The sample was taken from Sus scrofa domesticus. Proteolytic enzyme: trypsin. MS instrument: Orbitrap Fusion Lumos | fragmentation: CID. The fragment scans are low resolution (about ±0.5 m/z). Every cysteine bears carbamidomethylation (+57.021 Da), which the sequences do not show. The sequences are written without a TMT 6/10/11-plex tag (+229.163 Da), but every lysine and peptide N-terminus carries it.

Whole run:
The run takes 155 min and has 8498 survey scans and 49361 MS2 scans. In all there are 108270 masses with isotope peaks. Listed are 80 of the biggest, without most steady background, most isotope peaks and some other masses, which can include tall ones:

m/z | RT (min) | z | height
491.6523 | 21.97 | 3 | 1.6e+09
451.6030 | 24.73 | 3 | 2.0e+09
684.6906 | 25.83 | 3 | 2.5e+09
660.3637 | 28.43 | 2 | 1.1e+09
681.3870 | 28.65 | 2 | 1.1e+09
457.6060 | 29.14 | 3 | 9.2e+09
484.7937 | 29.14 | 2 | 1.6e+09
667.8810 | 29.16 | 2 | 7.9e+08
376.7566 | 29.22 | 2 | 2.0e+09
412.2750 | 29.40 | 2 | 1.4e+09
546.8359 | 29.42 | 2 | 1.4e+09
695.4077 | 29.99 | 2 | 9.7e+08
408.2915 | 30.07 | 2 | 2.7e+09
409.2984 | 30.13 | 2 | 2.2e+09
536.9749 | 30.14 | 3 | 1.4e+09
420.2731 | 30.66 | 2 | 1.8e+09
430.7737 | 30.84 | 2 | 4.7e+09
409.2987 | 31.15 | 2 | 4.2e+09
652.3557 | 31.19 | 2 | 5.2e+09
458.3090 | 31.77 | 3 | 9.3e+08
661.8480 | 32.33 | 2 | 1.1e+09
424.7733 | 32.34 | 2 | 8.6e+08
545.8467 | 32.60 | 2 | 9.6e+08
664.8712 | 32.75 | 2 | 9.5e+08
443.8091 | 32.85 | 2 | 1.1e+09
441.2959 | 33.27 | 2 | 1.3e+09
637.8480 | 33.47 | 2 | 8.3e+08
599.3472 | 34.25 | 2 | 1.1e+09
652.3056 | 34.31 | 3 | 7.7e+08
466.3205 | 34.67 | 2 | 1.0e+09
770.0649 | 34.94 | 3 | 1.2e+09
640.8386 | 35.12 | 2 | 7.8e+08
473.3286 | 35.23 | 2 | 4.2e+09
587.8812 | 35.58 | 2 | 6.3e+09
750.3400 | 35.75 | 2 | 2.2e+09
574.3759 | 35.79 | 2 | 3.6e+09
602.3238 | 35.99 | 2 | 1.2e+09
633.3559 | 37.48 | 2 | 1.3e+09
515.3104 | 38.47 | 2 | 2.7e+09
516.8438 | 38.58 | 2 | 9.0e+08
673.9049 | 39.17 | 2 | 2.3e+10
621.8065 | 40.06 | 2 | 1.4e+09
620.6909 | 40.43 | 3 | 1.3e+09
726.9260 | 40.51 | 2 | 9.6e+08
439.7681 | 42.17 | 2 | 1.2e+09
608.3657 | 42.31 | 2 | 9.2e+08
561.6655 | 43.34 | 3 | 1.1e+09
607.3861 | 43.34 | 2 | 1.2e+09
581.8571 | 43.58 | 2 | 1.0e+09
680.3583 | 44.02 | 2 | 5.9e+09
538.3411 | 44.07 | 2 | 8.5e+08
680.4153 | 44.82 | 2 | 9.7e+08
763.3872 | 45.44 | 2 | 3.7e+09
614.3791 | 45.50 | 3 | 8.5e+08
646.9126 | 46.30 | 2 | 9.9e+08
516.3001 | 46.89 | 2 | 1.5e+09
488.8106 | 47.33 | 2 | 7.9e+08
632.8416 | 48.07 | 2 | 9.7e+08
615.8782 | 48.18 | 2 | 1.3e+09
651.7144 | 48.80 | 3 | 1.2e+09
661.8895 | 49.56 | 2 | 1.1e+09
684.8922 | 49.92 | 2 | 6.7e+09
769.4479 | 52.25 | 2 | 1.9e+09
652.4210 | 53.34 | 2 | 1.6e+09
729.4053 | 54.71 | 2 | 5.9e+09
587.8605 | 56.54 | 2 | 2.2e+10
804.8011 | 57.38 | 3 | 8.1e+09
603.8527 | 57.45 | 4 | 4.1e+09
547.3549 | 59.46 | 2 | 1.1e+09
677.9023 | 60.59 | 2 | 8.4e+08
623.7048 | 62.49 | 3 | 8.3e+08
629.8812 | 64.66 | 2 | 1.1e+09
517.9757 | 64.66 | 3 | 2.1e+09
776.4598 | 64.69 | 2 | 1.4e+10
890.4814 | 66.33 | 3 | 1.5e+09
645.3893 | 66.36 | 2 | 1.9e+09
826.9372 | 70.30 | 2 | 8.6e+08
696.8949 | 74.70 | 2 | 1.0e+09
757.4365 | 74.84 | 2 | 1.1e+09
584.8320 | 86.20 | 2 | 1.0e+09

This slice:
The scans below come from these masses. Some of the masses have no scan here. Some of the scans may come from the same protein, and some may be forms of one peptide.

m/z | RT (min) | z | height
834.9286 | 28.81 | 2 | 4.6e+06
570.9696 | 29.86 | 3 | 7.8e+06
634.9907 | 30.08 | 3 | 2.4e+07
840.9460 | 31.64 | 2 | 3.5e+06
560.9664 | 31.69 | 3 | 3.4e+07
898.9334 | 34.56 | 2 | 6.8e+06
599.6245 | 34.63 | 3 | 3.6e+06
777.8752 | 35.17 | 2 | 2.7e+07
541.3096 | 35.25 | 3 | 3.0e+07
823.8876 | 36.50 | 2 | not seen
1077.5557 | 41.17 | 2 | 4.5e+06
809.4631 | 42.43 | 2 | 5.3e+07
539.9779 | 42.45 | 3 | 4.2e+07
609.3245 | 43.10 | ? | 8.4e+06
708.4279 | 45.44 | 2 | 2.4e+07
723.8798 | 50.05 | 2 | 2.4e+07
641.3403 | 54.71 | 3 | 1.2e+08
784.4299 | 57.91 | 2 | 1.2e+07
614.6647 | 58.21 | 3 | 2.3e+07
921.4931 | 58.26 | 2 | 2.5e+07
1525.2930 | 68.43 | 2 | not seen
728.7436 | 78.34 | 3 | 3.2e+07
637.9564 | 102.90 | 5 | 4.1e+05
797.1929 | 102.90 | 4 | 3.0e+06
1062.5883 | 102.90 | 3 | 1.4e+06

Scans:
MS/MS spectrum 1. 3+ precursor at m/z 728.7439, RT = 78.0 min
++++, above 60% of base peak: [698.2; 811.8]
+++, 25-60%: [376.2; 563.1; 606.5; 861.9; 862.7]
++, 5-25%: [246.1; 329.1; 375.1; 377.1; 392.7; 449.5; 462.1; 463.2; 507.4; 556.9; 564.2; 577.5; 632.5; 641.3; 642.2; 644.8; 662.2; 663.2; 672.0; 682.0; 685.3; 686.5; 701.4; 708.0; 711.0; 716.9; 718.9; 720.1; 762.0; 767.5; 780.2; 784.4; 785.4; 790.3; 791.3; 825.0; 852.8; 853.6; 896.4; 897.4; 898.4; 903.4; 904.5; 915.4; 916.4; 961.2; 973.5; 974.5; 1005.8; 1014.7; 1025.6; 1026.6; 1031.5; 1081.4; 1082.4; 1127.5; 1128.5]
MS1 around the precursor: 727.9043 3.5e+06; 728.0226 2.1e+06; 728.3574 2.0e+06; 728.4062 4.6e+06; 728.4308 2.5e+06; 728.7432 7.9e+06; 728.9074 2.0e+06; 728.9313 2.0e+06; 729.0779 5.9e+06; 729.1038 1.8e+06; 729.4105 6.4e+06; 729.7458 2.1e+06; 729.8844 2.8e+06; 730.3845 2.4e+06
Fragment assignments: 246.1 = y2; 375.1 = y3; 462.1 = y4; 563.1 = y5; 662.2 = y6; 790.3 = y7; 903.4 = y8; 1031.5 = y9; 685.3 = b5; 784.4 = b6; 1025.6 = b8; 577.5 = b9(2+); 641.3 = b10(2+); 698.2 = b11(2+); 762.0 = b12(2+); 811.8 = b13(2+); 861.9 = b14(2+); 1005.8 = b17(2+); 852.8 = b14-H2O(2+); 896.4 = b15-H2O(2+); 463.2 = y4 M+1; 564.2 = y5 M+1; 663.2 = y6 M+1; 785.4 = b6 M+1; 791.3 = y7 M+1
Leading candidate: AAALEVLQQQLQVTSEAR [0.99]
Source protein: Nuclear mitotic apparatus protein 1 (NUMA1, A0A0B8RSH5)

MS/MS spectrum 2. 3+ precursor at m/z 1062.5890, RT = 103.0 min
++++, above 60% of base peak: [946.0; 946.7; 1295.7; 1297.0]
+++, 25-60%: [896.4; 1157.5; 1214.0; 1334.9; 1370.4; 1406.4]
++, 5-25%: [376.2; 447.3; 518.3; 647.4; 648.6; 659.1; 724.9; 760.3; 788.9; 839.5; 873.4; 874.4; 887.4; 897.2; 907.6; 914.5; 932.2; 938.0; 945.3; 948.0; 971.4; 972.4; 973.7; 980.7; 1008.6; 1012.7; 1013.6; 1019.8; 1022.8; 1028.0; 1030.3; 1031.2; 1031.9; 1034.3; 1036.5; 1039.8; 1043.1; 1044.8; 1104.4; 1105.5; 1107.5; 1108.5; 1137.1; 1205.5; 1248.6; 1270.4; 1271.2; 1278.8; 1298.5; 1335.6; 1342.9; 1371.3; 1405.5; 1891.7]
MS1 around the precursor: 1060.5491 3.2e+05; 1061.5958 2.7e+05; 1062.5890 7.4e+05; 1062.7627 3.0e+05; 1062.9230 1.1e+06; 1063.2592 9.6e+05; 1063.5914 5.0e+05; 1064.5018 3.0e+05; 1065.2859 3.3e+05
Fragment assignments: 376.2 = y1; 447.3 = y2; 518.3 = y3; 647.4 = y4; 760.3 = y5; 873.4 = y6; 972.4 = y7; 1295.7 = y10; 788.9 = b12(2+); 839.5 = b13(2+); 896.4 = b14(2+); 946.0 = b15(2+); 1107.5 = b18(2+); 1157.5 = b19(2+); 1214.0 = b20(2+); 1270.4 = b21(2+); 1334.9 = b22(2+); 1370.4 = b23(2+); 1405.5 = b24(2+); 1278.8 = y10-NH3; 887.4 = b14-H2O(2+)
Leading candidate: AVM(+15.99)DHVSDSFLETNVPLLVLIEAAK [0.99]
Source protein: Catenin alpha-1 (CTNNA1, A0A8D0SRV0)

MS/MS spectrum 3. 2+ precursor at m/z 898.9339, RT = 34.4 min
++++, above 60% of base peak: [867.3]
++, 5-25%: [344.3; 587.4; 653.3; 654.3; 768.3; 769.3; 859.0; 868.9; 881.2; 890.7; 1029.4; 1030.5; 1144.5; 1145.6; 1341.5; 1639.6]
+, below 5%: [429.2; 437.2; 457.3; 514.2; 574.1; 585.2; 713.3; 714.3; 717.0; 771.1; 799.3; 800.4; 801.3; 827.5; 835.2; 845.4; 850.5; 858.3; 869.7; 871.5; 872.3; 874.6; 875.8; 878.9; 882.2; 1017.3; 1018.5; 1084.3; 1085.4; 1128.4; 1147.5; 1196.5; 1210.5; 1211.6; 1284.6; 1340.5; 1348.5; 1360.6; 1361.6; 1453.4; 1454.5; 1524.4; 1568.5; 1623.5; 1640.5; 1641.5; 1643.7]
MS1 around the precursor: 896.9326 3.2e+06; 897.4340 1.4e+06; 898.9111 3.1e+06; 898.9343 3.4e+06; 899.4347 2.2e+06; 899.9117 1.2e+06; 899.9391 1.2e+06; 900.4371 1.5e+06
Fragment assignments: 437.2 = y3; 653.3 = y5; 768.3 = y6; 1084.3 = y9; 1340.5 = y12; 344.3 = b1; 457.3 = b2; 514.2 = b3; 585.2 = b4; 713.3 = b5; 1029.4 = b8; 1144.5 = b9; 1360.6 = b11; 429.2 = a2; 890.7 = parent-NH3(2+)
Leading candidate: NIGAQSNDDSEYVR [0.99]
Source protein: Cytochrome P450 4V2 (CYP4V2, A0A0B8RTT2)

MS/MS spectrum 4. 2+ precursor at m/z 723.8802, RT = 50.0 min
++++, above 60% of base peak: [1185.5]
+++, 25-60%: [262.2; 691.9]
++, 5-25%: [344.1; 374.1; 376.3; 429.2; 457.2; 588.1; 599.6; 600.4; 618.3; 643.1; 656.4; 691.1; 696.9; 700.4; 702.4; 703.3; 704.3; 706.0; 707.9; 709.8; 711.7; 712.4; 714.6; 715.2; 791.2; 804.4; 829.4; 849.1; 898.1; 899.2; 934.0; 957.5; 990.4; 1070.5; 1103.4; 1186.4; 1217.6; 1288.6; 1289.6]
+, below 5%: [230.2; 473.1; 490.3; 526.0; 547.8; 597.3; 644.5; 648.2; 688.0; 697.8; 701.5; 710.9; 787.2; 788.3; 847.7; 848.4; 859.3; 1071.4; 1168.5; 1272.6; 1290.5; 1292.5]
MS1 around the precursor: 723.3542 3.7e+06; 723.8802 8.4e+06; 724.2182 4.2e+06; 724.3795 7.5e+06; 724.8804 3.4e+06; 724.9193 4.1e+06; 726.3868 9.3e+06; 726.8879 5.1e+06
Fragment assignments: 262.2 = y2; 490.3 = y4; 618.3 = y5; 374.1 = y6(2+); 804.4 = y7; 990.4 = y8; 1103.4 = y9; 344.1 = b1; 457.2 = b2; 700.4 = b4; 829.4 = b5; 957.5 = b6; 1070.5 = b7; 1185.5 = b8; 1272.6 = b9; 473.1 = y4-NH3; 787.2 = y7-NH3; 1168.5 = b8-NH3; 429.2 = a2; 1071.4 = b7 M+1; 1186.4 = b8 M+1
Leading candidate: NIWGEQIDSR [0.99]
Source protein: DnaJ homolog subfamily C member 10 (A0A8D1WZV5)

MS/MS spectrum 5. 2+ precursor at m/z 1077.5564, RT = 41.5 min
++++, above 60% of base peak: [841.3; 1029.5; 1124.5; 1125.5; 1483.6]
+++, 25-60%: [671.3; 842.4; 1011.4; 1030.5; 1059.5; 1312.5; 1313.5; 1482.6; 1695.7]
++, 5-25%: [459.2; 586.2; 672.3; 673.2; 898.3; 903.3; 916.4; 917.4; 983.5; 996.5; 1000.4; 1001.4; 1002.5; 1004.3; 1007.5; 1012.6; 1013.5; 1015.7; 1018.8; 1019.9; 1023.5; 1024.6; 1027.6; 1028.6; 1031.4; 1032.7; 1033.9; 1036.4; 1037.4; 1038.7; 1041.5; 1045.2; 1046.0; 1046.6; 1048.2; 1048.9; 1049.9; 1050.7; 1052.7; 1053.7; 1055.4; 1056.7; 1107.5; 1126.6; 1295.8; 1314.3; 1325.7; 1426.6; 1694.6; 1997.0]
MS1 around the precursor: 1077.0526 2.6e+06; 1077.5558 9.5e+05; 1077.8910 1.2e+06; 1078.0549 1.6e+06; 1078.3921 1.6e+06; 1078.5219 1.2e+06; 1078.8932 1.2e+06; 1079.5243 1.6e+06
Fragment assignments: 586.2 = y5; 841.3 = y8; 1027.6 = y10; 1124.5 = y11; 1482.6 = y15; 1694.6 = y17; 459.2 = b2; 671.3 = b4; 916.4 = b7; 1029.5 = b8; 1312.5 = b11; 1107.5 = y11-NH3; 898.3 = b7-H2O; 1011.4 = b8-H2O; 1001.4 = a8; 672.3 = b4 M+1; 842.4 = y8 M+1; 1012.6 = b8-H2O M+1; 1030.5 = b8 M+1
Leading candidate: TQPDGTSIPGEPASPVSQR selected as M+1 [0.90]
Source protein: Nuclear mitotic apparatus protein 1 (NUMA1, A0A0B8RSH5)

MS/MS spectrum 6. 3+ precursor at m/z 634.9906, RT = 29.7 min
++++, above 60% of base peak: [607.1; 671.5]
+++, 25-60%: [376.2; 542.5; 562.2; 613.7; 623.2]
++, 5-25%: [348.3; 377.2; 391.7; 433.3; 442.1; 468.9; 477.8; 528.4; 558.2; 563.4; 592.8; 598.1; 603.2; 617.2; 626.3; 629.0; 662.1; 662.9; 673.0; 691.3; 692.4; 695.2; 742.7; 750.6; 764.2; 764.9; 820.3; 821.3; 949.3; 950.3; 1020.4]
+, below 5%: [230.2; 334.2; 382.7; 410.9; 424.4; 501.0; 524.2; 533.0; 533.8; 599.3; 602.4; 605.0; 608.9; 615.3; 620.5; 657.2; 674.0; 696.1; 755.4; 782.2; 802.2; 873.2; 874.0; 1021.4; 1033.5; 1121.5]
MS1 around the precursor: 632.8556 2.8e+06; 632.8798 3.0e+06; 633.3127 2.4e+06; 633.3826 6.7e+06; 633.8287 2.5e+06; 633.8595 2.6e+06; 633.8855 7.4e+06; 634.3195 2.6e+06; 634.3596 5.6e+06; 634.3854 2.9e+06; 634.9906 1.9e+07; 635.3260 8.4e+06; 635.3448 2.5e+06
Fragment assignments: 376.2 = y1; 562.2 = y2; 691.3 = y3; 820.3 = y4; 949.3 = y5; 1020.4 = y6; 1121.5 = y7; 558.2 = b3; 695.2 = b4; 348.3 = b4(2+); 782.2 = b5; 391.7 = b5(2+); 442.1 = b6(2+); 477.8 = b7(2+); 542.5 = b8(2+); 607.1 = b9(2+); 671.5 = b10(2+); 764.2 = b11(2+); 433.3 = b6-H2O(2+); 468.9 = b7-H2O(2+); 629.0 = parent-H2O(3+); 377.2 = y1 M+1; 692.4 = y3 M+1; 696.1 = b4 M+1; 950.3 = y5 M+1; 1021.4 = y6 M+1
Leading candidate: AQEHSTAEEEWK [0.99]
Source protein: Nuclear mitotic apparatus protein 1 (NUMA1, A0A0B8RSH5)

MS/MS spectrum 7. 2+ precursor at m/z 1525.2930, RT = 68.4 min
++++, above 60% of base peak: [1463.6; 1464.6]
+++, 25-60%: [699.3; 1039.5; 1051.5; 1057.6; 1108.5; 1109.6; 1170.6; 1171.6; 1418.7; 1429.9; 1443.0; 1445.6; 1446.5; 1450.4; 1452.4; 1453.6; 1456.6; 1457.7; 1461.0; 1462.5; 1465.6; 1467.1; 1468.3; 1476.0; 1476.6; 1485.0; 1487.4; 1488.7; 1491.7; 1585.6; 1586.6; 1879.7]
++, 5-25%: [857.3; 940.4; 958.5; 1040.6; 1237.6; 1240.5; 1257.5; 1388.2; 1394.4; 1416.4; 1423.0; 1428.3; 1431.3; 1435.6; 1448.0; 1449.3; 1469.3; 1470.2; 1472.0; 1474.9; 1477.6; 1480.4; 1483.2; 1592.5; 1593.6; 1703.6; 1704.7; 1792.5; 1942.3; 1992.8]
Fragment assignments: 1051.5 = y7; 1108.5 = y8; 1237.6 = y9; 1463.6 = y11; 1592.5 = y12; 699.3 = b5; 857.3 = b7; 958.5 = b8; 1057.6 = b9; 1170.6 = b10; 1257.5 = b11; 1456.6 = b13; 1585.6 = b14; 1445.6 = y11-H2O; 1703.6 = y13-NH3; 940.4 = b8-H2O; 1039.5 = b9-H2O; 1040.6 = b9-H2O M+1; 1109.6 = y8 M+1; 1171.6 = b10 M+1; 1446.5 = y11-H2O M+1; 1457.7 = b13 M+1; 1464.6 = y11 M+1; 1586.6 = b14 M+1; 1593.6 = y12 M+1; 1704.7 = y13-NH3 M+1
Leading candidate: LLGADSATVLSAQEPEEGPASQEYK selected as M+1 [0.80] or LLGADSATVLSAQ(+0.98)EPEEGPASQEYK [0.10]
The extra dalton could be deamidation or an isotope peak.
Source protein: Palladin (A0A8D1TUV3)

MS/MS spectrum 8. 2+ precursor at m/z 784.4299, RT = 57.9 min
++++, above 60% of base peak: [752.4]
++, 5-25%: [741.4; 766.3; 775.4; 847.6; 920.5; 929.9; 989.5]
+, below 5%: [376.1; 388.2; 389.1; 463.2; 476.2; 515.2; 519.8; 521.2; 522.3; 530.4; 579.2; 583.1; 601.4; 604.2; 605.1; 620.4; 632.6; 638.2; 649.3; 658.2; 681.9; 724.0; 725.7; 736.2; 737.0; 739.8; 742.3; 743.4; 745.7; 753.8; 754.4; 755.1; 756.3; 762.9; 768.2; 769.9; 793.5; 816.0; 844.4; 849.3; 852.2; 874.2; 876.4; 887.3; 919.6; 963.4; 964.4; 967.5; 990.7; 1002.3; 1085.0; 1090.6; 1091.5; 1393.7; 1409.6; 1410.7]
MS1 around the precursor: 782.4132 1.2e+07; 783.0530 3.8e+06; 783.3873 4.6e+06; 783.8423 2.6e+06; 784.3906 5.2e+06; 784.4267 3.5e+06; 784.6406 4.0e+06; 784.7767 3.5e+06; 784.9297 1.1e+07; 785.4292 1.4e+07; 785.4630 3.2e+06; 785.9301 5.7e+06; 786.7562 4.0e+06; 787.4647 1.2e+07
Fragment assignments: 376.1 = y1; 876.4 = y5; 989.5 = y6; 579.2 = b3; 775.4 = parent-H2O(2+)
Leading candidate: SM(+15.99)DINLWSK [0.90]
Source protein: Leucine-rich PPR motif-containing protein, mitochondrial (LRPPRC, A0A8D1Z031)

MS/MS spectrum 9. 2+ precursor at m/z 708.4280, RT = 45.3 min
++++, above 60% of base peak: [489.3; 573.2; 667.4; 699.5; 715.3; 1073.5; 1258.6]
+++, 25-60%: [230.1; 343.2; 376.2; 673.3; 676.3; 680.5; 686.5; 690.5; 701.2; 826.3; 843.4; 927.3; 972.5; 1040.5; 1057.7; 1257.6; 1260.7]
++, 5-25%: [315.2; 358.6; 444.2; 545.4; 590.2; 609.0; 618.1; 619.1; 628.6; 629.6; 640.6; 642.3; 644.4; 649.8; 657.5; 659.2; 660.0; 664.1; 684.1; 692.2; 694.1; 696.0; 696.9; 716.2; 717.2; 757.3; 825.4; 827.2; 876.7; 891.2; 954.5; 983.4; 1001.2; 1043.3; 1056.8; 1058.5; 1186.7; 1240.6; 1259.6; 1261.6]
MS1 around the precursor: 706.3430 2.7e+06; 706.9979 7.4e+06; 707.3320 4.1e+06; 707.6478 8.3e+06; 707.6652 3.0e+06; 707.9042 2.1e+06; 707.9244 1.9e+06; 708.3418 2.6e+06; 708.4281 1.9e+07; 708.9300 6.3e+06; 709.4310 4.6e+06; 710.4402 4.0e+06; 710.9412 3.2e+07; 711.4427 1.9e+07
Fragment assignments: 376.2 = y1; 489.3 = y2; 715.3 = y4; 843.4 = y5; 972.5 = y6; 1073.5 = y7; 343.2 = b1; 444.2 = b2; 573.2 = b3; 701.2 = b4; 927.3 = b6; 1040.5 = b7; 954.5 = y6-H2O; 315.2 = a1; 673.3 = a4; 699.5 = parent-H2O(2+); 716.2 = y4 M+1
Leading candidate: LTEQPELK [0.99]
Source protein: Dihydrofolate reductase (DHFR, P00377)

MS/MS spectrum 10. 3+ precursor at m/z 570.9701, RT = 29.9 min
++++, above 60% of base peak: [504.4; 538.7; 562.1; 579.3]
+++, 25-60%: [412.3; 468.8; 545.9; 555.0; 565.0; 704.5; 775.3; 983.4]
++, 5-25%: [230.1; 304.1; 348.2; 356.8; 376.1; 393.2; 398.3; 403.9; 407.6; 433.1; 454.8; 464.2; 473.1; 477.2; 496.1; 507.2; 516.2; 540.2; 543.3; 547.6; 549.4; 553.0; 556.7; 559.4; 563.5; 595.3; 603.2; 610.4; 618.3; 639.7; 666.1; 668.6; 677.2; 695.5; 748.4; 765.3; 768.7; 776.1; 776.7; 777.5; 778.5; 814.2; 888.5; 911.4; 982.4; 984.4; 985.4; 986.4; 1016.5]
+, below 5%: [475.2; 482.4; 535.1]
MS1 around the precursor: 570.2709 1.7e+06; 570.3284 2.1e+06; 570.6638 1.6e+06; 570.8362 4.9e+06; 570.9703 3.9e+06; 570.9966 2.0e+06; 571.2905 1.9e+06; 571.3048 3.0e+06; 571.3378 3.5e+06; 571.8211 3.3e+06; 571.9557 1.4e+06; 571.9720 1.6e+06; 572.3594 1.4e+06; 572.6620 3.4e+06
Fragment assignments: 304.1 = y2; 433.1 = y3; 504.4 = y4; 603.2 = y5; 775.3 = y7; 888.5 = y8; 1016.5 = y9; 695.5 = b4; 348.2 = b4(2+); 412.3 = b5(2+); 468.8 = b6(2+); 555.0 = b8(2+); 549.4 = b3-H2O; 545.9 = b8-H2O(2+); 704.5 = y6 or b11(2+); 776.1 = y7 M+1
Leading candidate: EHAQQLATVAEER [0.99]
Source protein: a variant or close relative of Nuclear mitotic apparatus protein 1 (NUMA1, A0A0B8RSH5)

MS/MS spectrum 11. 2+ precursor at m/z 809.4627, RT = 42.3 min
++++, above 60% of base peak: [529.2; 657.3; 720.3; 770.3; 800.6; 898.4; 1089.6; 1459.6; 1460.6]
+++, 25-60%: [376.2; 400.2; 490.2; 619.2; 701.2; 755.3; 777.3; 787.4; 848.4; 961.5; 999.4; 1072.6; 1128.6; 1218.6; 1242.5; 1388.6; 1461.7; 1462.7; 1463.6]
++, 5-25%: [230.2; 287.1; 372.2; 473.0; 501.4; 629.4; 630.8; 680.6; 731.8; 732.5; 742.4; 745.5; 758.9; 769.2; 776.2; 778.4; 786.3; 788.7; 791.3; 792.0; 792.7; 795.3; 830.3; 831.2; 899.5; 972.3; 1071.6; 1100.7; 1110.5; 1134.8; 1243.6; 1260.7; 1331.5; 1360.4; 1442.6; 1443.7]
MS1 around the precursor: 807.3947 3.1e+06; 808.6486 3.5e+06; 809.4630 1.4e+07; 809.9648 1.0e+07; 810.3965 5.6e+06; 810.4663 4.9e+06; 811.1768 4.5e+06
Fragment assignments: 376.2 = y1; 490.2 = y2; 619.2 = y3; 720.3 = y4; 848.4 = y5; 961.5 = y6; 1089.6 = y7; 1218.6 = y8; 287.1 = b1; 400.2 = b2; 529.2 = b3; 657.3 = b4; 770.3 = b5; 898.4 = b6; 999.4 = b7; 1128.6 = b8; 1242.5 = b9; 1071.6 = y7-H2O; 1110.5 = b8-H2O; 372.2 = a2; 501.4 = a3; 629.4 = a4; 742.4 = a5; 800.6 = parent-H2O(2+); 899.5 = b6 M+1; 1243.6 = b9 M+1
Leading candidate: GLEQLQTENK [0.99]
Source protein: Nuclear mitotic apparatus protein 1 (NUMA1, A0A0B8RSH5)

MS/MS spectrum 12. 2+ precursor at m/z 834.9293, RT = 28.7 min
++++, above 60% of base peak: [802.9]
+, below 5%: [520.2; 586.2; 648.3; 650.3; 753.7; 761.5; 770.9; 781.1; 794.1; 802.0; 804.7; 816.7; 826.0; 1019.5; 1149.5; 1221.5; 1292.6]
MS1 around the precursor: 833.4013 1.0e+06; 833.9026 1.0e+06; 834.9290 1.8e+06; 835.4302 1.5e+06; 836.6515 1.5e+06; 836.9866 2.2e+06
Fragment assignments: 648.3 = y4; 1019.5 = y7; 650.3 = b4; 1149.5 = b8; 826.0 = parent-H2O(2+)
Leading candidate: M(+15.99)ASDEEIQGSK [0.90]
Source protein: Palladin (A0A8D1TUV3)

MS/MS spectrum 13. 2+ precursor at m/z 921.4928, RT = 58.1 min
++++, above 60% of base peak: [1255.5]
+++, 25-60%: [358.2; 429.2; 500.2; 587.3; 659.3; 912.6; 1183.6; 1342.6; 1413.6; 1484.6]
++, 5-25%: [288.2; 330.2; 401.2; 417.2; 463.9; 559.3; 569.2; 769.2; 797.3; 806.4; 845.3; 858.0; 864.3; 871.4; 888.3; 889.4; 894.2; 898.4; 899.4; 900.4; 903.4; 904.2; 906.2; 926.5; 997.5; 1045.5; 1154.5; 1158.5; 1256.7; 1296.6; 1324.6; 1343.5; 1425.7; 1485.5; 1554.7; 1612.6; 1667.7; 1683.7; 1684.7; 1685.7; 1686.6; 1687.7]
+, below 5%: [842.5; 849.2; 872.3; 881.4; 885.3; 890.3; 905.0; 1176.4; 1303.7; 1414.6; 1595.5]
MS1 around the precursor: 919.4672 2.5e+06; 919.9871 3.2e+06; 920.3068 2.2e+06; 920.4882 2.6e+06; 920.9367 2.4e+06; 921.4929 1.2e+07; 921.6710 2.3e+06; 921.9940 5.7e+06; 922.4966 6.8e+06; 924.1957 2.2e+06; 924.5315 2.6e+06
Fragment assignments: 288.2 = y2; 417.2 = y3; 659.3 = y5; 845.3 = y7; 1045.5 = y9; 1158.5 = y10; 1255.5 = y11; 1342.6 = y12; 1413.6 = y13; 1484.6 = y14; 358.2 = b1; 429.2 = b2; 500.2 = b3; 587.3 = b4; 797.3 = b6; 926.5 = b7; 997.5 = b8; 1183.6 = b10; 1296.6 = b11; 1425.7 = b12; 1554.7 = b13; 1667.7 = b14; 899.4 = y8-NH3; 1324.6 = y12-H2O; 569.2 = b4-H2O; 330.2 = a1; 401.2 = a2; 559.3 = a4; 898.4 = y8-H2O or a7; 912.6 = parent-H2O(2+); 1256.7 = y11 M+1; 1343.5 = y12 M+1; 1414.6 = y13 M+1; 1485.5 = y14 M+1
Leading candidate: QAASPLEAGELEELR [0.99]
Source protein: Nuclear mitotic apparatus protein 1 (NUMA1, A0A0B8RSH5)

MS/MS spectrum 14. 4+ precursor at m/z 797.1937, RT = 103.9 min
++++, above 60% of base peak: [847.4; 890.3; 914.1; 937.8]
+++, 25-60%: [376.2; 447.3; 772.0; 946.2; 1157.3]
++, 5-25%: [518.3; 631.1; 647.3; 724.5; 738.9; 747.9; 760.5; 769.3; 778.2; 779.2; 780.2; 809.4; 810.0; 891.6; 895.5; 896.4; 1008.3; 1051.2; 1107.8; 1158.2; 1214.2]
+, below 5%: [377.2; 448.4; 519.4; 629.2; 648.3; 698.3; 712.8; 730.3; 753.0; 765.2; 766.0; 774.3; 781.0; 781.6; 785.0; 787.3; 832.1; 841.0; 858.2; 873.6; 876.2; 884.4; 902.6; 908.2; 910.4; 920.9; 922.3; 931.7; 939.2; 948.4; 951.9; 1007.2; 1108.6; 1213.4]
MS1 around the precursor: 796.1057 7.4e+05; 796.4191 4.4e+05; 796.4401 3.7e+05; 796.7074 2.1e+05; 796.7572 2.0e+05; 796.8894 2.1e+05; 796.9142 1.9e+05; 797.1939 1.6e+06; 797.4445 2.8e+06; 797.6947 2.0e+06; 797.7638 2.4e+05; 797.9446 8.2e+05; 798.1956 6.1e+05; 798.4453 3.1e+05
Same neutral mass as scan 2, at another charge. Recurring here: that scan's b18(2+), b19(2+), y1, y2, y3, y4, y5 and y6.
Fragment assignments: 376.2 = y1; 447.3 = y2; 518.3 = y3; 647.3 = y4; 760.5 = y5; 873.6 = y6; 896.4 = b14(2+); 946.2 = b15(2+); 1051.2 = b17(2+); 1107.8 = b18(2+); 1157.3 = b19(2+); 377.2 = y1 M+1; 448.4 = y2 M+1; 519.4 = y3 M+1; 648.3 = y4 M+1
Leading candidate: AVM(+15.99)DHVSDSFLETNVPLLVLIEAAK [0.90]
Source protein: Catenin alpha-1 (CTNNA1, A0A8D0SRV0)

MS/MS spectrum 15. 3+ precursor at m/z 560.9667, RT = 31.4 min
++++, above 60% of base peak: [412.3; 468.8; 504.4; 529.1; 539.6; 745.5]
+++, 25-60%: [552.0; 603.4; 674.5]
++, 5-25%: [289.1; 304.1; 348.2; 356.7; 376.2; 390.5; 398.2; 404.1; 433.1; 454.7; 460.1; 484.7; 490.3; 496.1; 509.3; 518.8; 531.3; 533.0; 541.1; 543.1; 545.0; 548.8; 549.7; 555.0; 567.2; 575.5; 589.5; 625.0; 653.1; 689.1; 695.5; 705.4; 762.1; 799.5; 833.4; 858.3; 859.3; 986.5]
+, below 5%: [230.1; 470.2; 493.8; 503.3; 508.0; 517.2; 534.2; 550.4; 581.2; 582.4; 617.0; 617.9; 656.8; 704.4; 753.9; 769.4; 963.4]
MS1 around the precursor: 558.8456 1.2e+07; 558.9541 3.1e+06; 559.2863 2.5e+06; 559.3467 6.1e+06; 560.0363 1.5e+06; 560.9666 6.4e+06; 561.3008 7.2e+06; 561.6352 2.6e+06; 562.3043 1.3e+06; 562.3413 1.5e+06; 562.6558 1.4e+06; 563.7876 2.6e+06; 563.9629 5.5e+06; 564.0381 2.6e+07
Fragment assignments: 504.4 = y4; 603.4 = y5; 674.5 = y6; 745.5 = y7; 493.8 = y9(2+); 695.5 = b4; 348.2 = b4(2+); 412.3 = b5(2+); 468.8 = b6(2+); 589.5 = b9(2+); 625.0 = b10(2+); 539.6 = b8(2+) or a3
Leading candidate: EHAQQLAAVAEER [0.99]
Source protein: Nuclear mitotic apparatus protein 1 (NUMA1, A0A0B8RSH5)

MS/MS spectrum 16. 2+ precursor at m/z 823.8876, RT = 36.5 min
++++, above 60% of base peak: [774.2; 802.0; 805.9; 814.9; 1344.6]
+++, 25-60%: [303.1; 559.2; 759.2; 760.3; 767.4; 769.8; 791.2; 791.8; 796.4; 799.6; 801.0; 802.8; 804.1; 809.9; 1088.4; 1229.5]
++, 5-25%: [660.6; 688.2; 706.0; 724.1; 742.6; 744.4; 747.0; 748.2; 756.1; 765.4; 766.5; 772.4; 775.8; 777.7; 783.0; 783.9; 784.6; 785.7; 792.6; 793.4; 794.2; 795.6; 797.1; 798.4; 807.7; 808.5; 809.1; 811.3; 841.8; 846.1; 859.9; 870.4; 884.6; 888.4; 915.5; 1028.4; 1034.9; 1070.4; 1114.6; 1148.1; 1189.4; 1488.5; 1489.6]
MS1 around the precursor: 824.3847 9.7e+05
Fragment assignments: 303.1 = y2; 759.2 = y6; 1088.4 = y9; 559.2 = b3; 688.2 = b4; 888.4 = b6; 1229.5 = b9; 1344.6 = b10; 1070.4 = y9-H2O; 870.4 = b6-H2O; 814.9 = parent-H2O(2+)
Leading candidate: DVDEISPEDDQR [0.99]
Source protein: RNA-binding protein 15 (RBM15, A0A8D2C977)

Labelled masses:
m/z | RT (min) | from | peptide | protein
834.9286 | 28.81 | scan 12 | M(+15.99)ASDEEIQGSK | Palladin (A0A8D1TUV3)
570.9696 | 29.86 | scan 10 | EHAQQLATVAEER | a variant or close relative of NUMA1
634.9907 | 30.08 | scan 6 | AQEHSTAEEEWK | NUMA1
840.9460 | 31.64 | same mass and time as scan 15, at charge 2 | EHAQQLAAVAEER | NUMA1
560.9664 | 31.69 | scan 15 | EHAQQLAAVAEER | NUMA1
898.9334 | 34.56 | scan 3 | NIGAQSNDDSEYVR | CYP4V2
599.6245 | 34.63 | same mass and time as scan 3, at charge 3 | NIGAQSNDDSEYVR | CYP4V2
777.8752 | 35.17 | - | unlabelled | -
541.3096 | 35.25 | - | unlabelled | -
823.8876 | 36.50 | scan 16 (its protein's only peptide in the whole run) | DVDEISPEDDQR | RBM15 (rests on one peptide)
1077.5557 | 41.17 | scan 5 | TQPDGTSIPGEPASPVSQR selected as M+1 | NUMA1
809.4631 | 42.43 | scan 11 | GLEQLQTENK | NUMA1
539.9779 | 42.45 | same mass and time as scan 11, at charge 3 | GLEQLQTENK | NUMA1
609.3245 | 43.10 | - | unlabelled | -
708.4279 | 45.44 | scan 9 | LTEQPELK | DHFR
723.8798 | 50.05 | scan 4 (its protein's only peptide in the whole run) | NIWGEQIDSR | DnaJ homolog subfamily C member 10 (A0A8D1WZV5) (rests on one peptide)
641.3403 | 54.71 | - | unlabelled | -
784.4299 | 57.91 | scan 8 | SM(+15.99)DINLWSK | LRPPRC
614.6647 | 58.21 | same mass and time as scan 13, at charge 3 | QAASPLEAGELEELR | NUMA1
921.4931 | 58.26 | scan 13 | QAASPLEAGELEELR | NUMA1
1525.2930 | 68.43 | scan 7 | LLGADSATVLSAQEPEEGPASQEYK selected as M+1 (uncertain) | Palladin (A0A8D1TUV3)
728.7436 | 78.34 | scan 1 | AAALEVLQQQLQVTSEAR | NUMA1
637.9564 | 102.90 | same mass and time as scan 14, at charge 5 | AVM(+15.99)DHVSDSFLETNVPLLVLIEAAK | CTNNA1
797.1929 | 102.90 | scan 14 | AVM(+15.99)DHVSDSFLETNVPLLVLIEAAK | CTNNA1
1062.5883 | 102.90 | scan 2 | AVM(+15.99)DHVSDSFLETNVPLLVLIEAAK | CTNNA1

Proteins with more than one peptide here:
- Scans 1, 5, 6, 10, 11, 13 and 15: 7 peptides of Nuclear mitotic apparatus protein 1 (NUMA1, A0A0B8RSH5) or of its close relatives.
- Scans 7 and 12: 2 peptides of Palladin (A0A8D1TUV3). These scans cover residues 844-854 and 889-913 of its 1336 residues.